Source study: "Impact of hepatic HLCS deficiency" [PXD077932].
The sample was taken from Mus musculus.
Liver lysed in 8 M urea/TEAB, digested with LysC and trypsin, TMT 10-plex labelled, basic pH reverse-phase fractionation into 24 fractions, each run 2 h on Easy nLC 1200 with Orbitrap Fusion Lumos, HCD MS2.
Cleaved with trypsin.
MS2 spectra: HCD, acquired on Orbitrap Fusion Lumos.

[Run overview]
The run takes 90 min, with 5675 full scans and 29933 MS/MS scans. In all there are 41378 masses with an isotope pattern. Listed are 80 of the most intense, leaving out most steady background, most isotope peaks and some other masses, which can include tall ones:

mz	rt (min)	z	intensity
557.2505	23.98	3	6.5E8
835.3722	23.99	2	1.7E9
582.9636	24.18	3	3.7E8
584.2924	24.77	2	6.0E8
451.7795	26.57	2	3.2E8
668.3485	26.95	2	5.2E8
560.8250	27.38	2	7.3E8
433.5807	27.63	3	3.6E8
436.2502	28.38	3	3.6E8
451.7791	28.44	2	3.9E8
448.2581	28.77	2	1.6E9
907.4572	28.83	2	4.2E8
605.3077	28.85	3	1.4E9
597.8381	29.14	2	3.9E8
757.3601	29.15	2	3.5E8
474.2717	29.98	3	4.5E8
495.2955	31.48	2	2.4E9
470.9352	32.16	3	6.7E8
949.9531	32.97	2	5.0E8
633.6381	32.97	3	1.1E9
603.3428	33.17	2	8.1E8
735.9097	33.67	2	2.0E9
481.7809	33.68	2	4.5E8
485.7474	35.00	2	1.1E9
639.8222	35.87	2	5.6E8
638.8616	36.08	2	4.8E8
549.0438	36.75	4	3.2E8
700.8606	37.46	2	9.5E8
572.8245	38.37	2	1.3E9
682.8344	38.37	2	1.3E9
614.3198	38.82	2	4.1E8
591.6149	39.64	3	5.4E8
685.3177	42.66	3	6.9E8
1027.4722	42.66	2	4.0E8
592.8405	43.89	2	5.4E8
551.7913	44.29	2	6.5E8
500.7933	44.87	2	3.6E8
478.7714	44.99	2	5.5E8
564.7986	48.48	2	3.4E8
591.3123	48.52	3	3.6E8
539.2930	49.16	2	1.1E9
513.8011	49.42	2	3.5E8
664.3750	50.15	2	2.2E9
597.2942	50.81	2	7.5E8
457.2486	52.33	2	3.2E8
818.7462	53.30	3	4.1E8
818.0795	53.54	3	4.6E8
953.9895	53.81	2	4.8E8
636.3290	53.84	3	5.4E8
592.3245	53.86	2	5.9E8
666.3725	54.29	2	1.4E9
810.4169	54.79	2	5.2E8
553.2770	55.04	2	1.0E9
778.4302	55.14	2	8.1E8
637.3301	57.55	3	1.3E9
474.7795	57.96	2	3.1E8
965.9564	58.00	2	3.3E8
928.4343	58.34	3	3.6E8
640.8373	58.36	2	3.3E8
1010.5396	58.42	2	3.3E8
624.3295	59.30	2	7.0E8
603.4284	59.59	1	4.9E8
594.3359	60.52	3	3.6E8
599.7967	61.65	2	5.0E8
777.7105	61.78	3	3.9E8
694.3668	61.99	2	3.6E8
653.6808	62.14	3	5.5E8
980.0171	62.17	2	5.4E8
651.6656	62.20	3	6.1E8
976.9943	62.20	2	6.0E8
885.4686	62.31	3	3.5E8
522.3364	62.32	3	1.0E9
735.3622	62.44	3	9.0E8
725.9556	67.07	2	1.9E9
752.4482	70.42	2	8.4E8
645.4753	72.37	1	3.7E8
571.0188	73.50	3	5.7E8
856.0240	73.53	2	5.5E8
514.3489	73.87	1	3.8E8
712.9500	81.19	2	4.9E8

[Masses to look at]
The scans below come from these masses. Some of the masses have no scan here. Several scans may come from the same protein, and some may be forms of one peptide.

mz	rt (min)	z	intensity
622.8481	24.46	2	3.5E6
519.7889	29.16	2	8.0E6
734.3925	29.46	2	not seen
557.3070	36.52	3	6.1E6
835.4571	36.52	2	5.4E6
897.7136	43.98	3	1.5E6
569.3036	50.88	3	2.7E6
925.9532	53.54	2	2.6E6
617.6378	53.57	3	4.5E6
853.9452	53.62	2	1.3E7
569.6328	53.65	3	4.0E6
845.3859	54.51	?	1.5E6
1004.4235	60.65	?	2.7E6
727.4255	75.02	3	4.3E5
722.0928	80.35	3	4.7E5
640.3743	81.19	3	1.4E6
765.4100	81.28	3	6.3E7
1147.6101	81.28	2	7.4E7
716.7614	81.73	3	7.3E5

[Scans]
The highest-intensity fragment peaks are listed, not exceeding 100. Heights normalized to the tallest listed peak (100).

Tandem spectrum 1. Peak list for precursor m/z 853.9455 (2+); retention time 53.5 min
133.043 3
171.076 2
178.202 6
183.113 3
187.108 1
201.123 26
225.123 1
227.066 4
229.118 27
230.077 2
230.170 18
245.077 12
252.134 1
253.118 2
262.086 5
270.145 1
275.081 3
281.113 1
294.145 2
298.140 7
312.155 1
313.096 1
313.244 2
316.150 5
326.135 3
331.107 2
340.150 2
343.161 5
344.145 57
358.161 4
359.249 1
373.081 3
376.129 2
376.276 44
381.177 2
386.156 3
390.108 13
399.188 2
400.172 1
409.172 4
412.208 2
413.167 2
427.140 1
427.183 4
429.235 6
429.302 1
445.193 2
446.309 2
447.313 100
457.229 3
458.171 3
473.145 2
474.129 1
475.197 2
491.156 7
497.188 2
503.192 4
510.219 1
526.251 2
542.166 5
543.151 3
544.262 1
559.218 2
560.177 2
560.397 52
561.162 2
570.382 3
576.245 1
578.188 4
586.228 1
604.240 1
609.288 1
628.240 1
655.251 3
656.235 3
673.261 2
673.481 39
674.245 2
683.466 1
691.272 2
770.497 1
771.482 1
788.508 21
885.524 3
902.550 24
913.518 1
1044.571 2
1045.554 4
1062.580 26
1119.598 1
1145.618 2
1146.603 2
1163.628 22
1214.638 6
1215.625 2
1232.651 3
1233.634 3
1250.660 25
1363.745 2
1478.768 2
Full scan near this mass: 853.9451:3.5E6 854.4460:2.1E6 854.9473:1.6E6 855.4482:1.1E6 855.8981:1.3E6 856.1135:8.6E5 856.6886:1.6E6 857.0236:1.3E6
Fragment assignments: 376.276 -> y1 | 447.313 -> y2 | 560.397 -> y3 | 673.481 -> y4 | 788.508 -> y5 | 902.550 -> y6 | 1062.580 -> y7 | 1163.628 -> y8 | 1250.660 -> y9 | 1363.745 -> y10 | 1478.768 -> y11 | 229.118 -> b2 | 344.145 -> b3 | 457.229 -> b4 | 544.262 -> b5 | 359.249 -> y1-NH3 | 429.302 -> y2-H2O | 770.497 -> y5-H2O | 771.482 -> y5-NH3 | 885.524 -> y6-NH3 | 1044.571 -> y7-H2O | 1045.554 -> y7-NH3 | 1145.618 -> y8-H2O | 1146.603 -> y8-NH3 | 1232.651 -> y9-H2O | 1233.634 -> y9-NH3 | 326.135 -> b3-H2O | 526.251 -> b5-H2O | 201.123 -> a2 | 316.150 -> a3 | 429.235 -> a4 | 227.066 -> internal ED-H2O | 230.077 -> internal ND | 245.077 -> internal ED | 262.086 -> internal TC[+57.0215] | 275.081 -> internal C[+57.0215]N | 340.150 -> internal EDL-H2O | 343.161 -> internal NDL | 358.161 -> internal EDL | 376.129 -> internal TC[+57.0215]N | 390.108 -> internal C[+57.0215]ND | 445.193 -> internal EDLS | 491.156 -> internal TC[+57.0215]ND | 503.192 -> internal C[+57.0215]NDL | 133.043 -> Imm-C(cam) | 230.170 -> cleaved tag
Leading candidate: VEDLSTC[+57.0215]NDLIAK[+229.1629] (almost certain)
Protein: Oxysterol-binding protein 1 (Osbp, Q3B7Z2)

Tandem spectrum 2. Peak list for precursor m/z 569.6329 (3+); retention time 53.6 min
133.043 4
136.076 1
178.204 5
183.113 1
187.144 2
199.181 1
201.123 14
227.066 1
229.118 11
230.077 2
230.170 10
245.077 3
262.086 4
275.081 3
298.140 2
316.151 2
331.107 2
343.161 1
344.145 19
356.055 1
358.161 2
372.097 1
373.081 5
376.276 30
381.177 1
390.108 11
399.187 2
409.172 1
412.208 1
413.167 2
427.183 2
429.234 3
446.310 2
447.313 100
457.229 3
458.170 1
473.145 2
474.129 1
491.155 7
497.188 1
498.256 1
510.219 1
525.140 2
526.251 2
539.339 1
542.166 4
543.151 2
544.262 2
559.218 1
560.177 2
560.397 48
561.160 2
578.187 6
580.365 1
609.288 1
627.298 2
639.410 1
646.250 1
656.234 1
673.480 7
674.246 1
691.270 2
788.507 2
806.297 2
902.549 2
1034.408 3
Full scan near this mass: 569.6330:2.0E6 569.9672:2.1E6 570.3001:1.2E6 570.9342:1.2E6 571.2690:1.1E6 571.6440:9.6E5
The same neutral mass as scan 1, in a different charge state and at about the same time. Recurring here: scan 1's b4, b5, y1, y2, y3, y4, y5 and y6.
Fragment assignments: 376.276 -> y1 | 447.313 -> y2 | 560.397 -> y3 | 673.480 -> y4 | 788.507 -> y5 | 902.549 -> y6 | 229.118 -> b2 | 344.145 -> b3 | 457.229 -> b4 | 544.262 -> b5 | 1034.408 -> b9 | 526.251 -> b5-H2O | 627.298 -> b6-H2O | 201.123 -> a2 | 316.151 -> a3 | 429.234 -> a4 | 227.066 -> internal ED-H2O | 230.077 -> internal ND | 245.077 -> internal ED | 262.086 -> internal TC[+57.0215] | 275.081 -> internal C[+57.0215]N | 343.161 -> internal NDL | 358.161 -> internal EDL | 390.108 -> internal C[+57.0215]ND | 491.155 -> internal TC[+57.0215]ND | 133.043 -> Imm-C(cam) | 230.170 -> cleaved tag
Leading candidate: VEDLSTC[+57.0215]NDLIAK[+229.1629] (almost certain)
Protein: Oxysterol-binding protein 1 (Osbp, Q3B7Z2)

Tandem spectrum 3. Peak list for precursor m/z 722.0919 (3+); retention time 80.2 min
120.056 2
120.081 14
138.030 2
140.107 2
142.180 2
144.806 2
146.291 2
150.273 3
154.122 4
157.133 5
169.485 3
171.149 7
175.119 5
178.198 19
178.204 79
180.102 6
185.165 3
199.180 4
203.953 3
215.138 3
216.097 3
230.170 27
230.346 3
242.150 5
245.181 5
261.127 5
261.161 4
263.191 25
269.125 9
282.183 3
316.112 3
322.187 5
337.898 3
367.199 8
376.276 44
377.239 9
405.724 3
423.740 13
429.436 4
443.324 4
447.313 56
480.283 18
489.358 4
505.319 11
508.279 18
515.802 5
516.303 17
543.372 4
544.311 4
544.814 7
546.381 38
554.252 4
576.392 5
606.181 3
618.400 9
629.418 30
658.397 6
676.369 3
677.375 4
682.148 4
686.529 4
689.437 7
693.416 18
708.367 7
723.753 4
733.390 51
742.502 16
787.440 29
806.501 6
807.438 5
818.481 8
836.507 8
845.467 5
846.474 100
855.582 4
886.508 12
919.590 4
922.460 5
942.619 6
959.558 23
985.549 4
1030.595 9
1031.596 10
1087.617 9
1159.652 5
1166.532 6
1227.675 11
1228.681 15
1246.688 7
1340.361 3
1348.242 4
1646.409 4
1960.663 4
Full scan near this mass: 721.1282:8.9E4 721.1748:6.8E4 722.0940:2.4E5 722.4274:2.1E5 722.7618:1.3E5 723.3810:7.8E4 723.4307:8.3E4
Fragment assignments: 376.276 -> y1 | 447.313 -> y2 | 546.381 -> y3 | 693.416 -> y4 | 806.501 -> y5 | 919.590 -> y6 | 377.239 -> b1 | 508.279 -> b2 | 676.369 -> b4 | 733.390 -> b5 | 846.474 -> b6 | 959.558 -> b7 | 1030.595 -> b8 | 1087.617 -> b9 | 629.418 -> y4-CH4SO | 742.502 -> y5-CH4SO | 855.582 -> y6-CH4SO | 942.619 -> y7-CH4SO | 1227.675 -> b11-H2O | 480.283 -> a2 | 818.481 -> a6 | 216.097 -> internal GAS | 242.150 -> internal AGL | 261.127 -> internal LM[+15.9949] | 120.081 -> Imm-F | 230.170 -> cleaved tag | 1031.596 -> b8 iso1 | 1228.681 -> b11-H2O iso1
Leading candidate: [+229.1629]-FMPAGLIAGASLLM[+15.9949]VAK[+229.1629] (almost certain)
Protein: Transmembrane protein 14C (Tmem14c, Q9CQN6)

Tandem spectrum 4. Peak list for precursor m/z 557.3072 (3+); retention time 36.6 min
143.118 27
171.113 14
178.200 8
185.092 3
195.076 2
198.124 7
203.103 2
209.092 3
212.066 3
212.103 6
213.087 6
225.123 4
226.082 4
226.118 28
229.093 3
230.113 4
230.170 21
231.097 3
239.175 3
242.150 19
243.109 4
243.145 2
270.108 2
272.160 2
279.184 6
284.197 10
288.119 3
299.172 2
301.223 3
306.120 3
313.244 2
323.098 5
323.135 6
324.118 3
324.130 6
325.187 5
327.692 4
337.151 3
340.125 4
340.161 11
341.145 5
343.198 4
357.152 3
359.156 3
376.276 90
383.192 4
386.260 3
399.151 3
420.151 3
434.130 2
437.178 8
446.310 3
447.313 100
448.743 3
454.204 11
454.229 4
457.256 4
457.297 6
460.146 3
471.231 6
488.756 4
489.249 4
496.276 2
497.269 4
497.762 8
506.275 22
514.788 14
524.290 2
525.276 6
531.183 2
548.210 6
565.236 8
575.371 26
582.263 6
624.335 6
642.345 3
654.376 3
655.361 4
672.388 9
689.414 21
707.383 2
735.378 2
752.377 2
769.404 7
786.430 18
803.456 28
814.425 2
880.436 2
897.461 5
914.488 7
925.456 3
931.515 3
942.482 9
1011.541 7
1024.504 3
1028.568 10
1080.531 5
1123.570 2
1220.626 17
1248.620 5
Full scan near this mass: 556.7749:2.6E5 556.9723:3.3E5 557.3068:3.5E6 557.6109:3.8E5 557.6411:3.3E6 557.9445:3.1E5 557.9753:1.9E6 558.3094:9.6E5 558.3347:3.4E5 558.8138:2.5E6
Fragment assignments: 376.276 -> y1 | 447.313 -> y2 | 575.371 -> y3 | 689.414 -> y4 | 803.456 -> y5 | 931.515 -> y6 | 1028.568 -> y7 | 514.788 -> y7^2 | 171.113 -> b2 | 284.197 -> b3 | 642.345 -> b6 | 672.388 -> y4-NH3 | 786.430 -> y5-NH3 | 914.488 -> y6-NH3 | 1011.541 -> y7-NH3 | 506.275 -> y7-NH3^2 | 496.276 -> b5-NH3 | 624.335 -> b6-H2O | 143.118 -> a2 | 198.124 -> internal PQ-CO | 203.103 -> internal TE-CO | 212.103 -> internal QT-H2O | 213.087 -> internal TE-H2O | 226.118 -> internal PQ | 229.093 -> internal NN | 230.113 -> internal QT | 231.097 -> internal TE | 242.150 -> internal LQ | 243.109 -> internal QN | 325.187 -> internal LQT-H2O | 340.161 -> internal PQN | 341.145 -> internal QTE-H2O | 343.198 -> internal LQT | 357.152 -> internal QNN | 359.156 -> internal QTE | 454.204 -> internal PQNN | 582.263 -> internal PQNNQ | 230.170 -> cleaved tag
Leading candidate: GLLQTEPQNNQAK[+229.1629] (almost certain)
Protein: Mitochondrial fission 1 protein (Fis1, Q9CQ92)

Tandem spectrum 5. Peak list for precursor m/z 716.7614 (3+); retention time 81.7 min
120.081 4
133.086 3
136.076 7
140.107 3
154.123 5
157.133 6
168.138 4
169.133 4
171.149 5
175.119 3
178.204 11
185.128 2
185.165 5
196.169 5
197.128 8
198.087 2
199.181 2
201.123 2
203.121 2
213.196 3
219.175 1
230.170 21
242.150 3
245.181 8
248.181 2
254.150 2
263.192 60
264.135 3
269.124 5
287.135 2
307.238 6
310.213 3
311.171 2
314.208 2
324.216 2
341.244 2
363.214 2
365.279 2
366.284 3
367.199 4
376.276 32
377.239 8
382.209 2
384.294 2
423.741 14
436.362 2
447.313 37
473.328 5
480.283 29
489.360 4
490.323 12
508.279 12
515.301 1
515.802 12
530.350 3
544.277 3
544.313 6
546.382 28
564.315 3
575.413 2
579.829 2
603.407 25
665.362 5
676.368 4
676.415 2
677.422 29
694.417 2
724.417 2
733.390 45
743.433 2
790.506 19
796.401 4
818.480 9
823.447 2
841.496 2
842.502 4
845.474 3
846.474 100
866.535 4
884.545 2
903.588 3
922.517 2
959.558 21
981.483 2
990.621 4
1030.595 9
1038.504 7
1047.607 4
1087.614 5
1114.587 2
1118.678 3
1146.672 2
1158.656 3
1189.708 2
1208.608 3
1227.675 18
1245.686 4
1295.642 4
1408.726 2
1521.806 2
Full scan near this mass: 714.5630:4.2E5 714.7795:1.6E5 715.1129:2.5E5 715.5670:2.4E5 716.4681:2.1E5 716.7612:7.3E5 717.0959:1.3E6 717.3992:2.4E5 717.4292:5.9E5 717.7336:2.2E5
Relative to scan 3, this peptide measures about 15.99 Da lighter. Shared peaks include scan 3's b5, b6, b7, b8, b9, y1, y2 and y3. Shifted by that mass: that scan's y4 to 677.422, y5 to 790.506, y6 to 903.588.
Fragment assignments: 376.276 -> y1 | 447.313 -> y2 | 546.382 -> y3 | 677.422 -> y4 | 790.506 -> y5 | 903.588 -> y6 | 990.621 -> y7 | 1118.678 -> y9 | 1189.708 -> y10 | 377.239 -> b1 | 508.279 -> b2 | 676.368 -> b4 | 733.390 -> b5 | 846.474 -> b6 | 959.558 -> b7 | 1030.595 -> b8 | 1087.614 -> b9 | 1158.656 -> b10 | 1245.686 -> b11 | 1227.675 -> b11-H2O | 480.283 -> a2 | 818.480 -> a6 | 157.133 -> internal IA-CO | 185.128 -> internal IA | 201.123 -> internal SL | 242.150 -> internal AGL | 287.135 -> internal AGAS | 314.208 -> internal SLL | 120.081 -> Imm-F | 230.170 -> cleaved tag
Leading candidate: [+229.1629]-FMPAGLIAGASLLMVAK[+229.1629] (almost certain)
Protein: Transmembrane protein 14C (Tmem14c, Q9CQN6)

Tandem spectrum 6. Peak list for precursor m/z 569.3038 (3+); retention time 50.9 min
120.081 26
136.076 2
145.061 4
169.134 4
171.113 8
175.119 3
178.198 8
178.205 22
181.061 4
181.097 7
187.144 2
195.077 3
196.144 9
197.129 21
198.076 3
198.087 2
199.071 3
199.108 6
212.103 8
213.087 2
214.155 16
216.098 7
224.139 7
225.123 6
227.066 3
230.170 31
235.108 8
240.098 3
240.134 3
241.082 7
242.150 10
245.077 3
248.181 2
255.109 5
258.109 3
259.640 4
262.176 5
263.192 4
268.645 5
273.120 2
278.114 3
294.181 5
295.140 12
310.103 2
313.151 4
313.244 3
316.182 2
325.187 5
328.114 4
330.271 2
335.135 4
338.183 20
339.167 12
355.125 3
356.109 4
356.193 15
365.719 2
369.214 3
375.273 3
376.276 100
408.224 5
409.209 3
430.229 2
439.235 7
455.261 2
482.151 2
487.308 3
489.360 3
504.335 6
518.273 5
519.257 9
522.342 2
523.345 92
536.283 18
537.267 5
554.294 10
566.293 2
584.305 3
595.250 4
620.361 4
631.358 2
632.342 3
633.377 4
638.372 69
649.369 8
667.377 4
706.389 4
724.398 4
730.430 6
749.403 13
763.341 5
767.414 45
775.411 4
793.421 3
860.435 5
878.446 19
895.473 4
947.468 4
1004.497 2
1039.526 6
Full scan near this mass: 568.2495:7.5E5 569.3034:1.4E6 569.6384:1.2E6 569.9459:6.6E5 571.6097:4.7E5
Fragment assignments: 376.276 -> y1 | 523.345 -> y2 | 262.176 -> y2^2 | 638.372 -> y3 | 767.414 -> y4 | 895.473 -> y5 | 1039.526 -> y7 | 242.150 -> b2 | 356.193 -> b3 | 554.294 -> b5 | 667.377 -> b6 | 724.398 -> b7 | 620.361 -> y3-H2O | 749.403 -> y4-H2O | 878.446 -> y5-NH3 | 439.235 -> y5-H2O^2 | 224.139 -> b2-H2O | 225.123 -> b2-NH3 | 338.183 -> b3-H2O | 339.167 -> b3-NH3 | 536.283 -> b5-H2O | 537.267 -> b5-NH3 | 649.369 -> b6-H2O | 706.389 -> b7-H2O | 793.421 -> b8-H2O | 214.155 -> a2 | 145.061 -> internal GS | 171.113 -> internal LG | 181.097 -> internal PT-H2O | 198.087 -> internal SQ-H2O | 199.108 -> internal PT | 212.103 -> internal NP | 216.098 -> internal SQ | 227.066 -> internal ED-H2O | 240.098 -> internal QE-H2O | 245.077 -> internal ED | 255.109 -> internal GSQ-H2O | 258.109 -> internal QE | 273.120 -> internal GSQ | 295.140 -> internal NPT-H2O | 313.151 -> internal NPT | 325.187 -> internal INP | 369.214 -> internal PTLG | 584.305 -> internal PTLGSQ | 120.081 -> Imm-F | 230.170 -> cleaved tag
Leading candidate: QINPTLGSQEDFK[+229.1629] (almost certain)
Protein: Amino acid transporter heavy chain SLC3A2 (Slc3a2, P10852)

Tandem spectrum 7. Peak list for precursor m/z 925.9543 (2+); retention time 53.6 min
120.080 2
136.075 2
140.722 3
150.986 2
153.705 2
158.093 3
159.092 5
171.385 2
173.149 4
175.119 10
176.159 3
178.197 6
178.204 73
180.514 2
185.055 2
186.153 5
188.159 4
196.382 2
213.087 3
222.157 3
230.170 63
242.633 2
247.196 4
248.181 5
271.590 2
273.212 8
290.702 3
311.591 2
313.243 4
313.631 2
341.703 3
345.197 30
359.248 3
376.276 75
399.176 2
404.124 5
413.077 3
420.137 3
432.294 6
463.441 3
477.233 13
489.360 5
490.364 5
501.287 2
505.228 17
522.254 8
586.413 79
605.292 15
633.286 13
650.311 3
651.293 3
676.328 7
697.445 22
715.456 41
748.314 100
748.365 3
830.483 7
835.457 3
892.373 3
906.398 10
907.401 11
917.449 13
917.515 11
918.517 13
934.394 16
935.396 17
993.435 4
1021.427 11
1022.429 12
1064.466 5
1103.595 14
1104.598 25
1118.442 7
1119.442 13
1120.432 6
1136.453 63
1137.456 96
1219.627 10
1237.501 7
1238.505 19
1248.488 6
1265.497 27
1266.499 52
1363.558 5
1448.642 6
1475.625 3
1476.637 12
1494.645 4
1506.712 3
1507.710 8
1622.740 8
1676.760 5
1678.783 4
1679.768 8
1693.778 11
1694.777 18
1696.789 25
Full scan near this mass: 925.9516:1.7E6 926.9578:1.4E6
Fragment assignments: 376.276 -> y1 | 489.360 -> y2 | 586.413 -> y3 | 715.456 -> y4 | 830.483 -> y5 | 917.515 -> y6 | 1103.595 -> y7 | 1506.712 -> y10 | 345.197 -> b1 | 505.228 -> b2 | 633.286 -> b3 | 748.314 -> b4 | 934.394 -> b5 | 1021.427 -> b6 | 1136.453 -> b7 | 1265.497 -> b8 | 1475.625 -> b10 | 359.248 -> y1-NH3 | 697.445 -> y4-H2O | 1118.442 -> b7-H2O | 477.233 -> a2 | 605.292 -> a3 | 906.398 -> a5 | 993.435 -> a6 | 1237.501 -> a8 | 917.449 -> prec-NH3^2 | 404.124 -> internal C[+57.0215]QD | 159.092 -> Imm-W | 230.170 -> cleaved tag | 907.401 -> a5 iso1 | 935.396 -> b5 iso1 | 1022.429 -> b6 iso1
Leading candidate: [+229.1629]-DC[+57.0215]QDWSDEPIK[+229.1629] (almost certain)
Protein: Low-density lipoprotein receptor (Ldlr, P35951)

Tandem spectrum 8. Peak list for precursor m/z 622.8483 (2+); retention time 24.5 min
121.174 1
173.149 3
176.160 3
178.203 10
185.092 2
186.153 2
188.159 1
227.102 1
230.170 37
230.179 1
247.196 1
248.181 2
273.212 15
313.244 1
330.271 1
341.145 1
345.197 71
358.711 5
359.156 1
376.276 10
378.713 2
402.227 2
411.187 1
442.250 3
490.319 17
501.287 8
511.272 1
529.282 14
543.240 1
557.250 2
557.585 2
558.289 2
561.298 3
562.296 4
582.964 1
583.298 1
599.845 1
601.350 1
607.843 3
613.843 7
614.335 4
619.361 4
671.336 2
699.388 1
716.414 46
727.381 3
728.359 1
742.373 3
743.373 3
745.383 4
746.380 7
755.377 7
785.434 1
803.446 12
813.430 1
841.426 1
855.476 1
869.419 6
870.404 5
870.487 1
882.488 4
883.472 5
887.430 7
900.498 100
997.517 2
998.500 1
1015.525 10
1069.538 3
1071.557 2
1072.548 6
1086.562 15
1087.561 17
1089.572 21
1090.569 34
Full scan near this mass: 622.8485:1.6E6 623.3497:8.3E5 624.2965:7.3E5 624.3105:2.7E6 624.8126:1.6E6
Fragment assignments: 376.276 -> y1 | 490.319 -> y2 | 619.361 -> y3 | 716.414 -> y4 | 358.711 -> y4^2 | 803.446 -> y5 | 402.227 -> y5^2 | 900.498 -> y6 | 345.197 -> b1 | 442.250 -> b2 | 529.282 -> b3 | 755.377 -> b5 | 869.419 -> b6 | 601.350 -> y3-H2O | 699.388 -> y4-NH3 | 785.434 -> y5-H2O | 882.488 -> y6-H2O | 883.472 -> y6-NH3 | 511.272 -> b3-H2O | 501.287 -> a3 | 727.381 -> a5 | 841.426 -> a6 | 613.843 -> prec-H2O^2 | 614.335 -> prec-NH3^2 | 185.092 -> internal PS | 227.102 -> internal PE | 341.145 -> internal PEN | 411.187 -> internal PSPE | 230.170 -> cleaved tag
Leading candidate: [+229.1629]-DPSPENK[+229.1629] (almost certain)
Protein: N-acetylated-alpha-linked acidic dipeptidase 2 (Naalad2, Q9CZR2)

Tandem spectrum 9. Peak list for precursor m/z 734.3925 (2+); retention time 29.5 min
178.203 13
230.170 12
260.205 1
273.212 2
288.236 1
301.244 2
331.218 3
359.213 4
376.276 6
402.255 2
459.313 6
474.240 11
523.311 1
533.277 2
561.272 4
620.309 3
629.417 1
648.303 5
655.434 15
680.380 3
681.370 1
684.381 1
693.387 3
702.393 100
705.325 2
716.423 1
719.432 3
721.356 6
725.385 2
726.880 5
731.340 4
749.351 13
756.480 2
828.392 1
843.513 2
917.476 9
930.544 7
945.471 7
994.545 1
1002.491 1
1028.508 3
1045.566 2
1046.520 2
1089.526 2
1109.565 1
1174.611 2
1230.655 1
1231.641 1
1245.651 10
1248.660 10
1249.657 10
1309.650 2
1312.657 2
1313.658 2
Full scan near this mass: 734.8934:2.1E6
Fragment assignments: 376.276 -> y1 | 523.311 -> y2 | 719.432 -> y4 | 994.545 -> y7 | 1109.565 -> y8 | 359.213 -> b1 | 474.240 -> b2 | 561.272 -> b3 | 648.303 -> b4 | 749.351 -> b5 | 945.471 -> b7 | 459.313 -> y2-CH4SO | 655.434 -> y4-CH4SO | 756.480 -> y5-CH4SO | 843.513 -> y6-CH4SO | 930.544 -> y7-CH4SO | 1045.566 -> y8-CH4SO | 731.340 -> b5-H2O | 828.392 -> b6-H2O | 1028.508 -> b8-CH4SO | 331.218 -> a1 | 533.277 -> a3 | 620.309 -> a4 | 721.356 -> a5 | 917.476 -> a7 | 702.393 -> prec-CH4SO^2 | 725.385 -> prec-H2O^2 | 230.170 -> cleaved tag
Leading candidate: [+229.1629]-EDSSTPVM[+15.9949]K[+229.1629] (almost certain)
Protein: DIS3-like exonuclease 2 (Dis3l2, Q8CI75)

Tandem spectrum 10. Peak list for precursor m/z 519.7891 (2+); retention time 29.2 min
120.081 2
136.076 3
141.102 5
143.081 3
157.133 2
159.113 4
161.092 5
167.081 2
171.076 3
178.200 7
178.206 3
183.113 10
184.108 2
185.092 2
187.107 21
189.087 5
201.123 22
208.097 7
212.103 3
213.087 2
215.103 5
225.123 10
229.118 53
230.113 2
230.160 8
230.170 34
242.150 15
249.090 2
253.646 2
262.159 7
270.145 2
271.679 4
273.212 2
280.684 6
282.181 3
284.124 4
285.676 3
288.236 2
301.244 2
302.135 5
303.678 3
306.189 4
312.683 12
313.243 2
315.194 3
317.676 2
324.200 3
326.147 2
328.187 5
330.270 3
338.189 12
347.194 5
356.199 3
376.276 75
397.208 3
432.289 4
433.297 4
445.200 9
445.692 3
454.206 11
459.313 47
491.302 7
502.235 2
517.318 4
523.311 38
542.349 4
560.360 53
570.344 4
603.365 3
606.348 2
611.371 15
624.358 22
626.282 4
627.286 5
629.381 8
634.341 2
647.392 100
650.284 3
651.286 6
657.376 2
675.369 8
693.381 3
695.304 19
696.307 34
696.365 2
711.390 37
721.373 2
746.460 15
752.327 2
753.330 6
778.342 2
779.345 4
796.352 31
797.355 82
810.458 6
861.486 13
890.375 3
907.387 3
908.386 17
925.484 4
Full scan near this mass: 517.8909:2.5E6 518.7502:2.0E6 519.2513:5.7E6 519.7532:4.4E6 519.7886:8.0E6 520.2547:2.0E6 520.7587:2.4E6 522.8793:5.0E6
Fragment assignments: 376.276 -> y1 | 523.311 -> y2 | 624.358 -> y3 | 711.390 -> y4 | 356.199 -> y4^2 | 810.458 -> y5 | 925.484 -> y6 | 229.118 -> b2 | 328.187 -> b3 | 459.313 -> y2-CH4SO | 560.360 -> y3-CH4SO | 606.348 -> y3-H2O | 647.392 -> y4-CH4SO | 693.381 -> y4-H2O | 324.200 -> y4-CH4SO^2 | 347.194 -> y4-H2O^2 | 746.460 -> y5-CH4SO | 861.486 -> y6-CH4SO | 397.208 -> b4-H2O | 201.123 -> a2 | 284.124 -> internal DVS-H2O | 302.135 -> internal DVS | 230.170 -> cleaved tag
Leading candidate: LDVSTM[+15.9949]K[+229.1629] (almost certain)
Protein: Cytidine monophosphate-N-acetylneuraminic acid hydroxylase (Cmah, Q61419)

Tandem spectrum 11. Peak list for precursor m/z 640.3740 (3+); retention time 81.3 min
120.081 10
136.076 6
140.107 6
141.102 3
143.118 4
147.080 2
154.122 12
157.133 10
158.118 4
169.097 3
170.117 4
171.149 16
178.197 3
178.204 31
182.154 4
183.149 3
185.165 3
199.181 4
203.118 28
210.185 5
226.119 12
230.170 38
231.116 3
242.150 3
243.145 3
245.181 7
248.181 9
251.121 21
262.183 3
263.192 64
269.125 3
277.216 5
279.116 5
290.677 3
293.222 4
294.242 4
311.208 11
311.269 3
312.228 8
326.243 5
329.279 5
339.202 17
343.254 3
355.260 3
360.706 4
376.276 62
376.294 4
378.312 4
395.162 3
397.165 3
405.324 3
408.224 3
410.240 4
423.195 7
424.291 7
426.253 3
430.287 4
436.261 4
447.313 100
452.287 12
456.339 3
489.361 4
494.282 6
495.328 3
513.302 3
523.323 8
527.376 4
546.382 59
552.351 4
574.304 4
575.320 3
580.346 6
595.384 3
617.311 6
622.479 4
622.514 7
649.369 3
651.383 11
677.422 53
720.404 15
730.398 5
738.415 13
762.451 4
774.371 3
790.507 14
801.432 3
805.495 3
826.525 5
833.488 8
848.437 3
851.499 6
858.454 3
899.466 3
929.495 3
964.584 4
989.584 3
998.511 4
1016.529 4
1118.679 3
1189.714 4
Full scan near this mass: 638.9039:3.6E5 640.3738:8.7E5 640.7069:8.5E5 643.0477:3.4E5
Relative to scan 5, the neutral mass is about 229.16 Da lighter. The peaks in common include scan 5's y1, y2, y3, y4, y5, y9 and y10. Shifted by that mass: scan 5's b2 to 279.116, b6 to 617.311, b7 to 730.398, b8 to 801.432, b9 to 858.454.
Fragment assignments: 376.276 -> y1 | 447.313 -> y2 | 546.382 -> y3 | 677.422 -> y4 | 790.507 -> y5 | 1118.679 -> y9 | 1189.714 -> y10 | 279.116 -> b2 | 617.311 -> b6 | 730.398 -> b7 | 801.432 -> b8 | 858.454 -> b9 | 929.495 -> b10 | 1016.529 -> b11 | 430.287 -> y2-NH3 | 998.511 -> b11-H2O | 251.121 -> a2 | 226.119 -> internal PAG | 242.150 -> internal AGL | 339.202 -> internal PAGL | 452.287 -> internal PAGLI | 523.323 -> internal PAGLIA | 120.081 -> Imm-F | 230.170 -> cleaved tag
Leading candidate: FMPAGLIAGASLLMVAK[+229.1629] (almost certain)
Protein: Transmembrane protein 14C (Tmem14c, Q9CQN6)

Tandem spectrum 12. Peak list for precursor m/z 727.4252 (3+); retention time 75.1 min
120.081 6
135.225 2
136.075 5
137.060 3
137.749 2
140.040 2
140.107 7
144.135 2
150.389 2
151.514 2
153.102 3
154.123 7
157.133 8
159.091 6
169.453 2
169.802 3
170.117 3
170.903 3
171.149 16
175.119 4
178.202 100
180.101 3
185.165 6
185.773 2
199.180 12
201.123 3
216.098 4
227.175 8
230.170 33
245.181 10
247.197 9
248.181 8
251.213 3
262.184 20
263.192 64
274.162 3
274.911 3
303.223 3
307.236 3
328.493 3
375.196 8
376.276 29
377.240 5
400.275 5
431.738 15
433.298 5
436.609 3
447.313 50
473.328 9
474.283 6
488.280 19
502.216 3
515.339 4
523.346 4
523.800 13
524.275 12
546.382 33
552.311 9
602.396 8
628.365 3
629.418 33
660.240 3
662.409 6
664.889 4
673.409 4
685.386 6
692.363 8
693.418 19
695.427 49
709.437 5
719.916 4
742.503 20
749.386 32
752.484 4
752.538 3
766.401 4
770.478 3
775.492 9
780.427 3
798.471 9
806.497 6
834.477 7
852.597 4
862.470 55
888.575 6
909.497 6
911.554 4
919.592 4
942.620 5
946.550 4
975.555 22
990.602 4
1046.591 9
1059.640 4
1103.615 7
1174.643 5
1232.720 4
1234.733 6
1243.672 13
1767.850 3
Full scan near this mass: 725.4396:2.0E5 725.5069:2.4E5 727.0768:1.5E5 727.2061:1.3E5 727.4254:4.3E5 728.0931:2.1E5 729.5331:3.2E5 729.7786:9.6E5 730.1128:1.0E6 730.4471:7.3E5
Compared with scan 3, the neutral mass is about 16.00 Da heavier. Recurring here: that scan's b1, y1, y2, y3, y4, y5 and y6. Shifted by that mass: scan 3's b2 to 524.275, b4 to 692.363, b5 to 749.386, b6 to 862.470, b7 to 975.555.
Fragment assignments: 376.276 -> y1 | 447.313 -> y2 | 546.382 -> y3 | 693.418 -> y4 | 806.497 -> y5 | 919.592 -> y6 | 377.240 -> b1 | 524.275 -> b2 | 692.363 -> b4 | 749.386 -> b5 | 862.470 -> b6 | 975.555 -> b7 | 1046.591 -> b8 | 1103.615 -> b9 | 1174.643 -> b10 | 629.418 -> y4-CH4SO | 742.503 -> y5-CH4SO | 942.620 -> y7-CH4SO | 1059.640 -> y8-H2O | 628.365 -> b4-CH4SO | 685.386 -> b5-CH4SO | 798.471 -> b6-CH4SO | 911.554 -> b7-CH4SO | 1243.672 -> b11-H2O | 834.477 -> a6 | 216.098 -> internal GAS | 120.081 -> Imm-F | 230.170 -> cleaved tag
Leading candidate: [+229.1629]-FM[+15.9949]PAGLIAGASLLM[+15.9949]VAK[+229.1629] (almost certain)
Protein: Transmembrane protein 14C (Tmem14c, Q9CQN6)

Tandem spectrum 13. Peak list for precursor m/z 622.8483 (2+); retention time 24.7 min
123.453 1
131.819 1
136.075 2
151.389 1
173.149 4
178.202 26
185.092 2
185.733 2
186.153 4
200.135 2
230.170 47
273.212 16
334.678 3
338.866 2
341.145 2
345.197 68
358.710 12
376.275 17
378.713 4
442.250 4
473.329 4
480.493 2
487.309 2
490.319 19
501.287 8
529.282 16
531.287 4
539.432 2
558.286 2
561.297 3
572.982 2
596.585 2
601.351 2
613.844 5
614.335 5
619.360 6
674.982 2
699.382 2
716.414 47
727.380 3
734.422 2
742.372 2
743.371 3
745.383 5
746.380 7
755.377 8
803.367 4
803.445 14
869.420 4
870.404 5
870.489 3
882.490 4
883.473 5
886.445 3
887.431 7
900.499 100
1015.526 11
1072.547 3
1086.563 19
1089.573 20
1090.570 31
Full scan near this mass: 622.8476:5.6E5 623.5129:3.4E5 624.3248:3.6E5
The same precursor as scan 8 and at about the same time. Recurring here: that scan's b6, y1, y2, y3, y4, y4^2, y5 and y6.
Fragment assignments: 376.275 -> y1 | 490.319 -> y2 | 619.360 -> y3 | 716.414 -> y4 | 358.710 -> y4^2 | 803.445 -> y5 | 900.499 -> y6 | 345.197 -> b1 | 442.250 -> b2 | 529.282 -> b3 | 755.377 -> b5 | 869.420 -> b6 | 601.351 -> y3-H2O | 699.382 -> y4-NH3 | 882.490 -> y6-H2O | 883.473 -> y6-NH3 | 501.287 -> a3 | 727.380 -> a5 | 613.844 -> prec-H2O^2 | 614.335 -> prec-NH3^2 | 185.092 -> internal PS | 341.145 -> internal PEN | 230.170 -> cleaved tag
Leading candidate: [+229.1629]-DPSPENK[+229.1629] (almost certain)
Protein: N-acetylated-alpha-linked acidic dipeptidase 2 (Naalad2, Q9CZR2)

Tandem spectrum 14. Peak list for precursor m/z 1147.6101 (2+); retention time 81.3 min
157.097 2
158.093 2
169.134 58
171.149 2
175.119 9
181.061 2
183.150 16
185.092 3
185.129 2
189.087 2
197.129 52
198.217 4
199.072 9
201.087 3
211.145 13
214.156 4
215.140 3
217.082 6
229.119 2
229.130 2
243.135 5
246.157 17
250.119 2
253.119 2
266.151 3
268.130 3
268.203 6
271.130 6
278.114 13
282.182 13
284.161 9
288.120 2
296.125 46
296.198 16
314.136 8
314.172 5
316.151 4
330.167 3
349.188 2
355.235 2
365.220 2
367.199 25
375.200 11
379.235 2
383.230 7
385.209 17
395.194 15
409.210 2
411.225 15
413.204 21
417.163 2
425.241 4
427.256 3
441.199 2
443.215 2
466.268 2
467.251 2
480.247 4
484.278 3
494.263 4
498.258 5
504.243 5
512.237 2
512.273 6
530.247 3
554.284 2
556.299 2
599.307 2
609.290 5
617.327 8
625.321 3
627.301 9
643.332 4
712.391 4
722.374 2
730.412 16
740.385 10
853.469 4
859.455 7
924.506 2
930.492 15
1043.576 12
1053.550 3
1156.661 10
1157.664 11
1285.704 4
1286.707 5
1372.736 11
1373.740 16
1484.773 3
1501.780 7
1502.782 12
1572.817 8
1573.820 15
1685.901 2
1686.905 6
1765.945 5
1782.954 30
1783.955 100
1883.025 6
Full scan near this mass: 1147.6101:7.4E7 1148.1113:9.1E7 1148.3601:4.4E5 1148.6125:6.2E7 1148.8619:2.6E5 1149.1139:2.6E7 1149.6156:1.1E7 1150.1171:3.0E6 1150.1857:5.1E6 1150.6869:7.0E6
Fragment assignments: 175.119 -> y1 | 246.157 -> y2 | 375.200 -> y3 | 504.243 -> y4 | 617.327 -> y5 | 730.412 -> y6 | 859.455 -> y7 | 930.492 -> y8 | 1043.576 -> y9 | 1156.661 -> y10 | 1285.704 -> y11 | 1372.736 -> y12 | 1501.780 -> y13 | 1572.817 -> y14 | 1685.901 -> y15 | 1782.954 -> y16 | 217.082 -> b2 | 314.136 -> b3 | 413.204 -> b4 | 512.273 -> b5 | 158.093 -> y1-NH3 | 229.130 -> y2-NH3 | 199.072 -> b2-H2O | 296.125 -> b3-H2O | 395.194 -> b4-H2O | 494.263 -> b5-H2O | 189.087 -> a2 | 385.209 -> a4 | 484.278 -> a5 | 266.151 -> internal SPV-H2O | 282.182 -> internal PLA | 284.161 -> internal SPV | 288.120 -> internal AES | 296.198 -> internal PVV | 314.172 -> internal LAE | 330.167 -> internal SEL | 383.230 -> internal SPVV | 411.225 -> internal PLAE | 417.163 -> internal AESE | 427.256 -> internal ELLA | 443.215 -> internal LEEA | 498.258 -> internal PLAES | 627.301 -> internal PLAESE | 1157.664 -> y10 iso1 | 1286.707 -> y11 iso1 | 1373.740 -> y12 iso1 | 1502.782 -> y13 iso1
Leading candidate: ESPVVPLAESELLAEILEEAR (almost certain)
Protein: Trans-1,2-dihydrobenzene-1,2-diol dehydrogenase (Dhdh, Q9DBB8)

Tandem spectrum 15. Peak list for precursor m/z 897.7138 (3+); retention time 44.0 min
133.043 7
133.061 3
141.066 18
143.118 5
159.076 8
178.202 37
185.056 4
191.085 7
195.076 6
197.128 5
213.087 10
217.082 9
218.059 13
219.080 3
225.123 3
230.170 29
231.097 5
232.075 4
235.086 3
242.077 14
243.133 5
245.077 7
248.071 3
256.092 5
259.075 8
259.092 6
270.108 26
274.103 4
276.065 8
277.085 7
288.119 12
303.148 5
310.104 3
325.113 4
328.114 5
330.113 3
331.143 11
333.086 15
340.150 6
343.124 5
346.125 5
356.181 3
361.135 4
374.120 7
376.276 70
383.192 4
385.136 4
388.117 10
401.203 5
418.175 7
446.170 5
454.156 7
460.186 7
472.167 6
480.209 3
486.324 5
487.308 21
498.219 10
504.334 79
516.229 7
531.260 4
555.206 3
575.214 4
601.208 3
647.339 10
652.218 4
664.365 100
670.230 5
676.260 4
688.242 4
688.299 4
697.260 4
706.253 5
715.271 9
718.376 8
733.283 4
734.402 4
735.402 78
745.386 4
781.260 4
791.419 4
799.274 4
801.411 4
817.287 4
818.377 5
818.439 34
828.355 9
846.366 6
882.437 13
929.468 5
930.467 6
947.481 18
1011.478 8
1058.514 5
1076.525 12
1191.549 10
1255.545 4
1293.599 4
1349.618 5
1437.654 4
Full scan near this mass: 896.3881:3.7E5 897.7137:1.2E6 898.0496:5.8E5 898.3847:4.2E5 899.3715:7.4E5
Fragment assignments: 376.276 -> y1 | 504.334 -> y2 | 664.365 -> y3 | 735.402 -> y4 | 882.437 -> y5 | 1011.478 -> y6 | 1255.545 -> y8 | 159.076 -> b2 | 288.119 -> b3 | 401.203 -> b4 | 516.229 -> b5 | 676.260 -> b6 | 733.283 -> b7 | 846.366 -> b8 | 486.324 -> y2-H2O | 487.308 -> y2-NH3 | 647.339 -> y3-NH3 | 718.376 -> y4-NH3 | 818.439 -> y5-CH4SO | 947.481 -> y6-CH4SO | 1076.525 -> y7-CH4SO | 1191.549 -> y8-CH4SO | 1349.618 -> y10-CH4SO | 141.066 -> b2-H2O | 270.108 -> b3-H2O | 383.192 -> b4-H2O | 498.219 -> b5-H2O | 715.271 -> b7-H2O | 828.355 -> b8-H2O | 818.377 -> a8 | 191.085 -> internal M[+15.9949]A-CO | 213.087 -> internal TE-H2O | 217.082 -> internal TD | 218.059 -> internal C[+57.0215]G | 219.080 -> internal M[+15.9949]A | 225.123 -> internal EL-H2O | 231.097 -> internal TE | 232.075 -> internal AC[+57.0215] | 243.133 -> internal EL | 245.077 -> internal DE | 248.071 -> internal DC[+57.0215]-CO | 256.092 -> internal GTD-H2O | 259.075 -> internal EM[+15.9949]-H2O | 259.092 -> internal EE | 274.103 -> internal GTD | 276.065 -> internal DC[+57.0215] | 277.085 -> internal EM[+15.9949] | 328.114 -> internal ETD-H2O | 331.143 -> internal C[+57.0215]GI | 333.086 -> internal DC[+57.0215]G | 346.125 -> internal ETD | 361.135 -> internal TDSG | 374.120 -> internal DEE | 446.170 -> internal LDC[+57.0215]G | 460.186 -> internal C[+57.0215]GIE | 133.043 -> Imm-C(cam) | 230.170 -> cleaved tag
Leading candidate: GTELDC[+57.0215]GIETDSGTDEEM[+15.9949]AC[+57.0215]QK[+229.1629] (almost certain)
Protein: Caspase-3 (Casp3, P70677)

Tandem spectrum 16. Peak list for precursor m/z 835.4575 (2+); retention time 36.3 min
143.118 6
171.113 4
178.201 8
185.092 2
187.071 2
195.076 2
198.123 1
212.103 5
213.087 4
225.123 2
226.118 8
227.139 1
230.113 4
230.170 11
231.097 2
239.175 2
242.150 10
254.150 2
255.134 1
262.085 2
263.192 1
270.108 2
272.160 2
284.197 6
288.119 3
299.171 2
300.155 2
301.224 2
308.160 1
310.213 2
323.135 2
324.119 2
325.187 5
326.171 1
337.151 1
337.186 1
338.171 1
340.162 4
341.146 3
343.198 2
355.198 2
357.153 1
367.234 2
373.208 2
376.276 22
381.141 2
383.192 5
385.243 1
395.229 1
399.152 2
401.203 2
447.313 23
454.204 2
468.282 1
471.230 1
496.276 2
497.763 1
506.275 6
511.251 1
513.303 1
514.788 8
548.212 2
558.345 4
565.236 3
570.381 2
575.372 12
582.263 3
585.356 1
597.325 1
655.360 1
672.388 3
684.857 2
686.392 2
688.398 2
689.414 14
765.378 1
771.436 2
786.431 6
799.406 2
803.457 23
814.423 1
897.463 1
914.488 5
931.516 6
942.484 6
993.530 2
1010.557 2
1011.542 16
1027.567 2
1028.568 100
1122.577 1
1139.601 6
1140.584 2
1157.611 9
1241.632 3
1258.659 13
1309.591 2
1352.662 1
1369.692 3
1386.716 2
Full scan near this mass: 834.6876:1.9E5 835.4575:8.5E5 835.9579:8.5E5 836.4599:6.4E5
Same neutral mass as scan 4, at another charge and at about the same time. Recurring here: scan 4's y1, y2, y3, y4, y5, y6, y7 and y7^2.
Fragment assignments: 376.276 -> y1 | 447.313 -> y2 | 575.372 -> y3 | 689.414 -> y4 | 803.457 -> y5 | 931.516 -> y6 | 1028.568 -> y7 | 514.788 -> y7^2 | 1157.611 -> y8 | 1258.659 -> y9 | 1386.716 -> y10 | 171.113 -> b2 | 284.197 -> b3 | 513.303 -> b5 | 558.345 -> y3-NH3 | 672.388 -> y4-NH3 | 786.431 -> y5-NH3 | 914.488 -> y6-NH3 | 1011.542 -> y7-NH3 | 506.275 -> y7-NH3^2 | 1139.601 -> y8-H2O | 1140.584 -> y8-NH3 | 1241.632 -> y9-NH3 | 1369.692 -> y10-NH3 | 684.857 -> y10-H2O^2 | 395.229 -> b4-NH3 | 496.276 -> b5-NH3 | 143.118 -> a2 | 198.123 -> internal PQ-CO | 212.103 -> internal QT-H2O | 213.087 -> internal TE-H2O | 226.118 -> internal PQ | 230.113 -> internal QT | 231.097 -> internal TE | 242.150 -> internal LQ | 325.187 -> internal LQT-H2O | 340.162 -> internal PQN | 343.198 -> internal LQT | 357.153 -> internal QNN | 454.204 -> internal PQNN | 582.263 -> internal PQNNQ | 230.170 -> cleaved tag
Leading candidate: GLLQTEPQNNQAK[+229.1629] (almost certain)
Protein: Mitochondrial fission 1 protein (Fis1, Q9CQ92)

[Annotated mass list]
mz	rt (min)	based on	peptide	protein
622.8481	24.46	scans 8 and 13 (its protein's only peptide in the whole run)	[+229.1629]-DPSPENK[+229.1629]	Naalad2 (rests on one peptide)
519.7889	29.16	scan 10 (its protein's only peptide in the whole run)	LDVSTM[+15.9949]K[+229.1629]	Cmah (rests on one peptide)
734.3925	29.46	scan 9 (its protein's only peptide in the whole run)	[+229.1629]-EDSSTPVM[+15.9949]K[+229.1629]	Dis3l2 (rests on one peptide)
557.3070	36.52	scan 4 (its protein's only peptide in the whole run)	GLLQTEPQNNQAK[+229.1629]	Fis1 (rests on one peptide)
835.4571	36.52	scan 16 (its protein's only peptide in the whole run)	GLLQTEPQNNQAK[+229.1629]	Fis1 (rests on one peptide)
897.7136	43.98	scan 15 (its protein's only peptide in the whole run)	GTELDC[+57.0215]GIETDSGTDEEM[+15.9949]AC[+57.0215]QK[+229.1629]	Casp3 (rests on one peptide)
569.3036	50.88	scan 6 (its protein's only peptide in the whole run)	QINPTLGSQEDFK[+229.1629]	Slc3a2 (rests on one peptide)
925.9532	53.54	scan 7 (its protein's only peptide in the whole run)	[+229.1629]-DC[+57.0215]QDWSDEPIK[+229.1629]	Ldlr (rests on one peptide)
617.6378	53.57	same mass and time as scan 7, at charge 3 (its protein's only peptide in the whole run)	[+229.1629]-DC[+57.0215]QDWSDEPIK[+229.1629]	Ldlr (rests on one peptide)
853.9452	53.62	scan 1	VEDLSTC[+57.0215]NDLIAK[+229.1629]	Osbp
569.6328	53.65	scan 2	VEDLSTC[+57.0215]NDLIAK[+229.1629]	Osbp
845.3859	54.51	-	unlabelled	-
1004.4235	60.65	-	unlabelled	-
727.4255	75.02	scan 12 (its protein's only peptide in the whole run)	[+229.1629]-FM[+15.9949]PAGLIAGASLLM[+15.9949]VAK[+229.1629]	Tmem14c (rests on one peptide)
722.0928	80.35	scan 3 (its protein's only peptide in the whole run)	[+229.1629]-FMPAGLIAGASLLM[+15.9949]VAK[+229.1629]	Tmem14c (rests on one peptide)
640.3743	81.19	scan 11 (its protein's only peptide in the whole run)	FMPAGLIAGASLLMVAK[+229.1629]	Tmem14c (rests on one peptide)
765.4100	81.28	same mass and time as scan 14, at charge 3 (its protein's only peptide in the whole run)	ESPVVPLAESELLAEILEEAR	Dhdh (rests on one peptide)
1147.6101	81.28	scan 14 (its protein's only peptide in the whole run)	ESPVVPLAESELLAEILEEAR	Dhdh (rests on one peptide)
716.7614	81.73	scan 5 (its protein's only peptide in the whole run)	[+229.1629]-FMPAGLIAGASLLMVAK[+229.1629]	Tmem14c (rests on one peptide)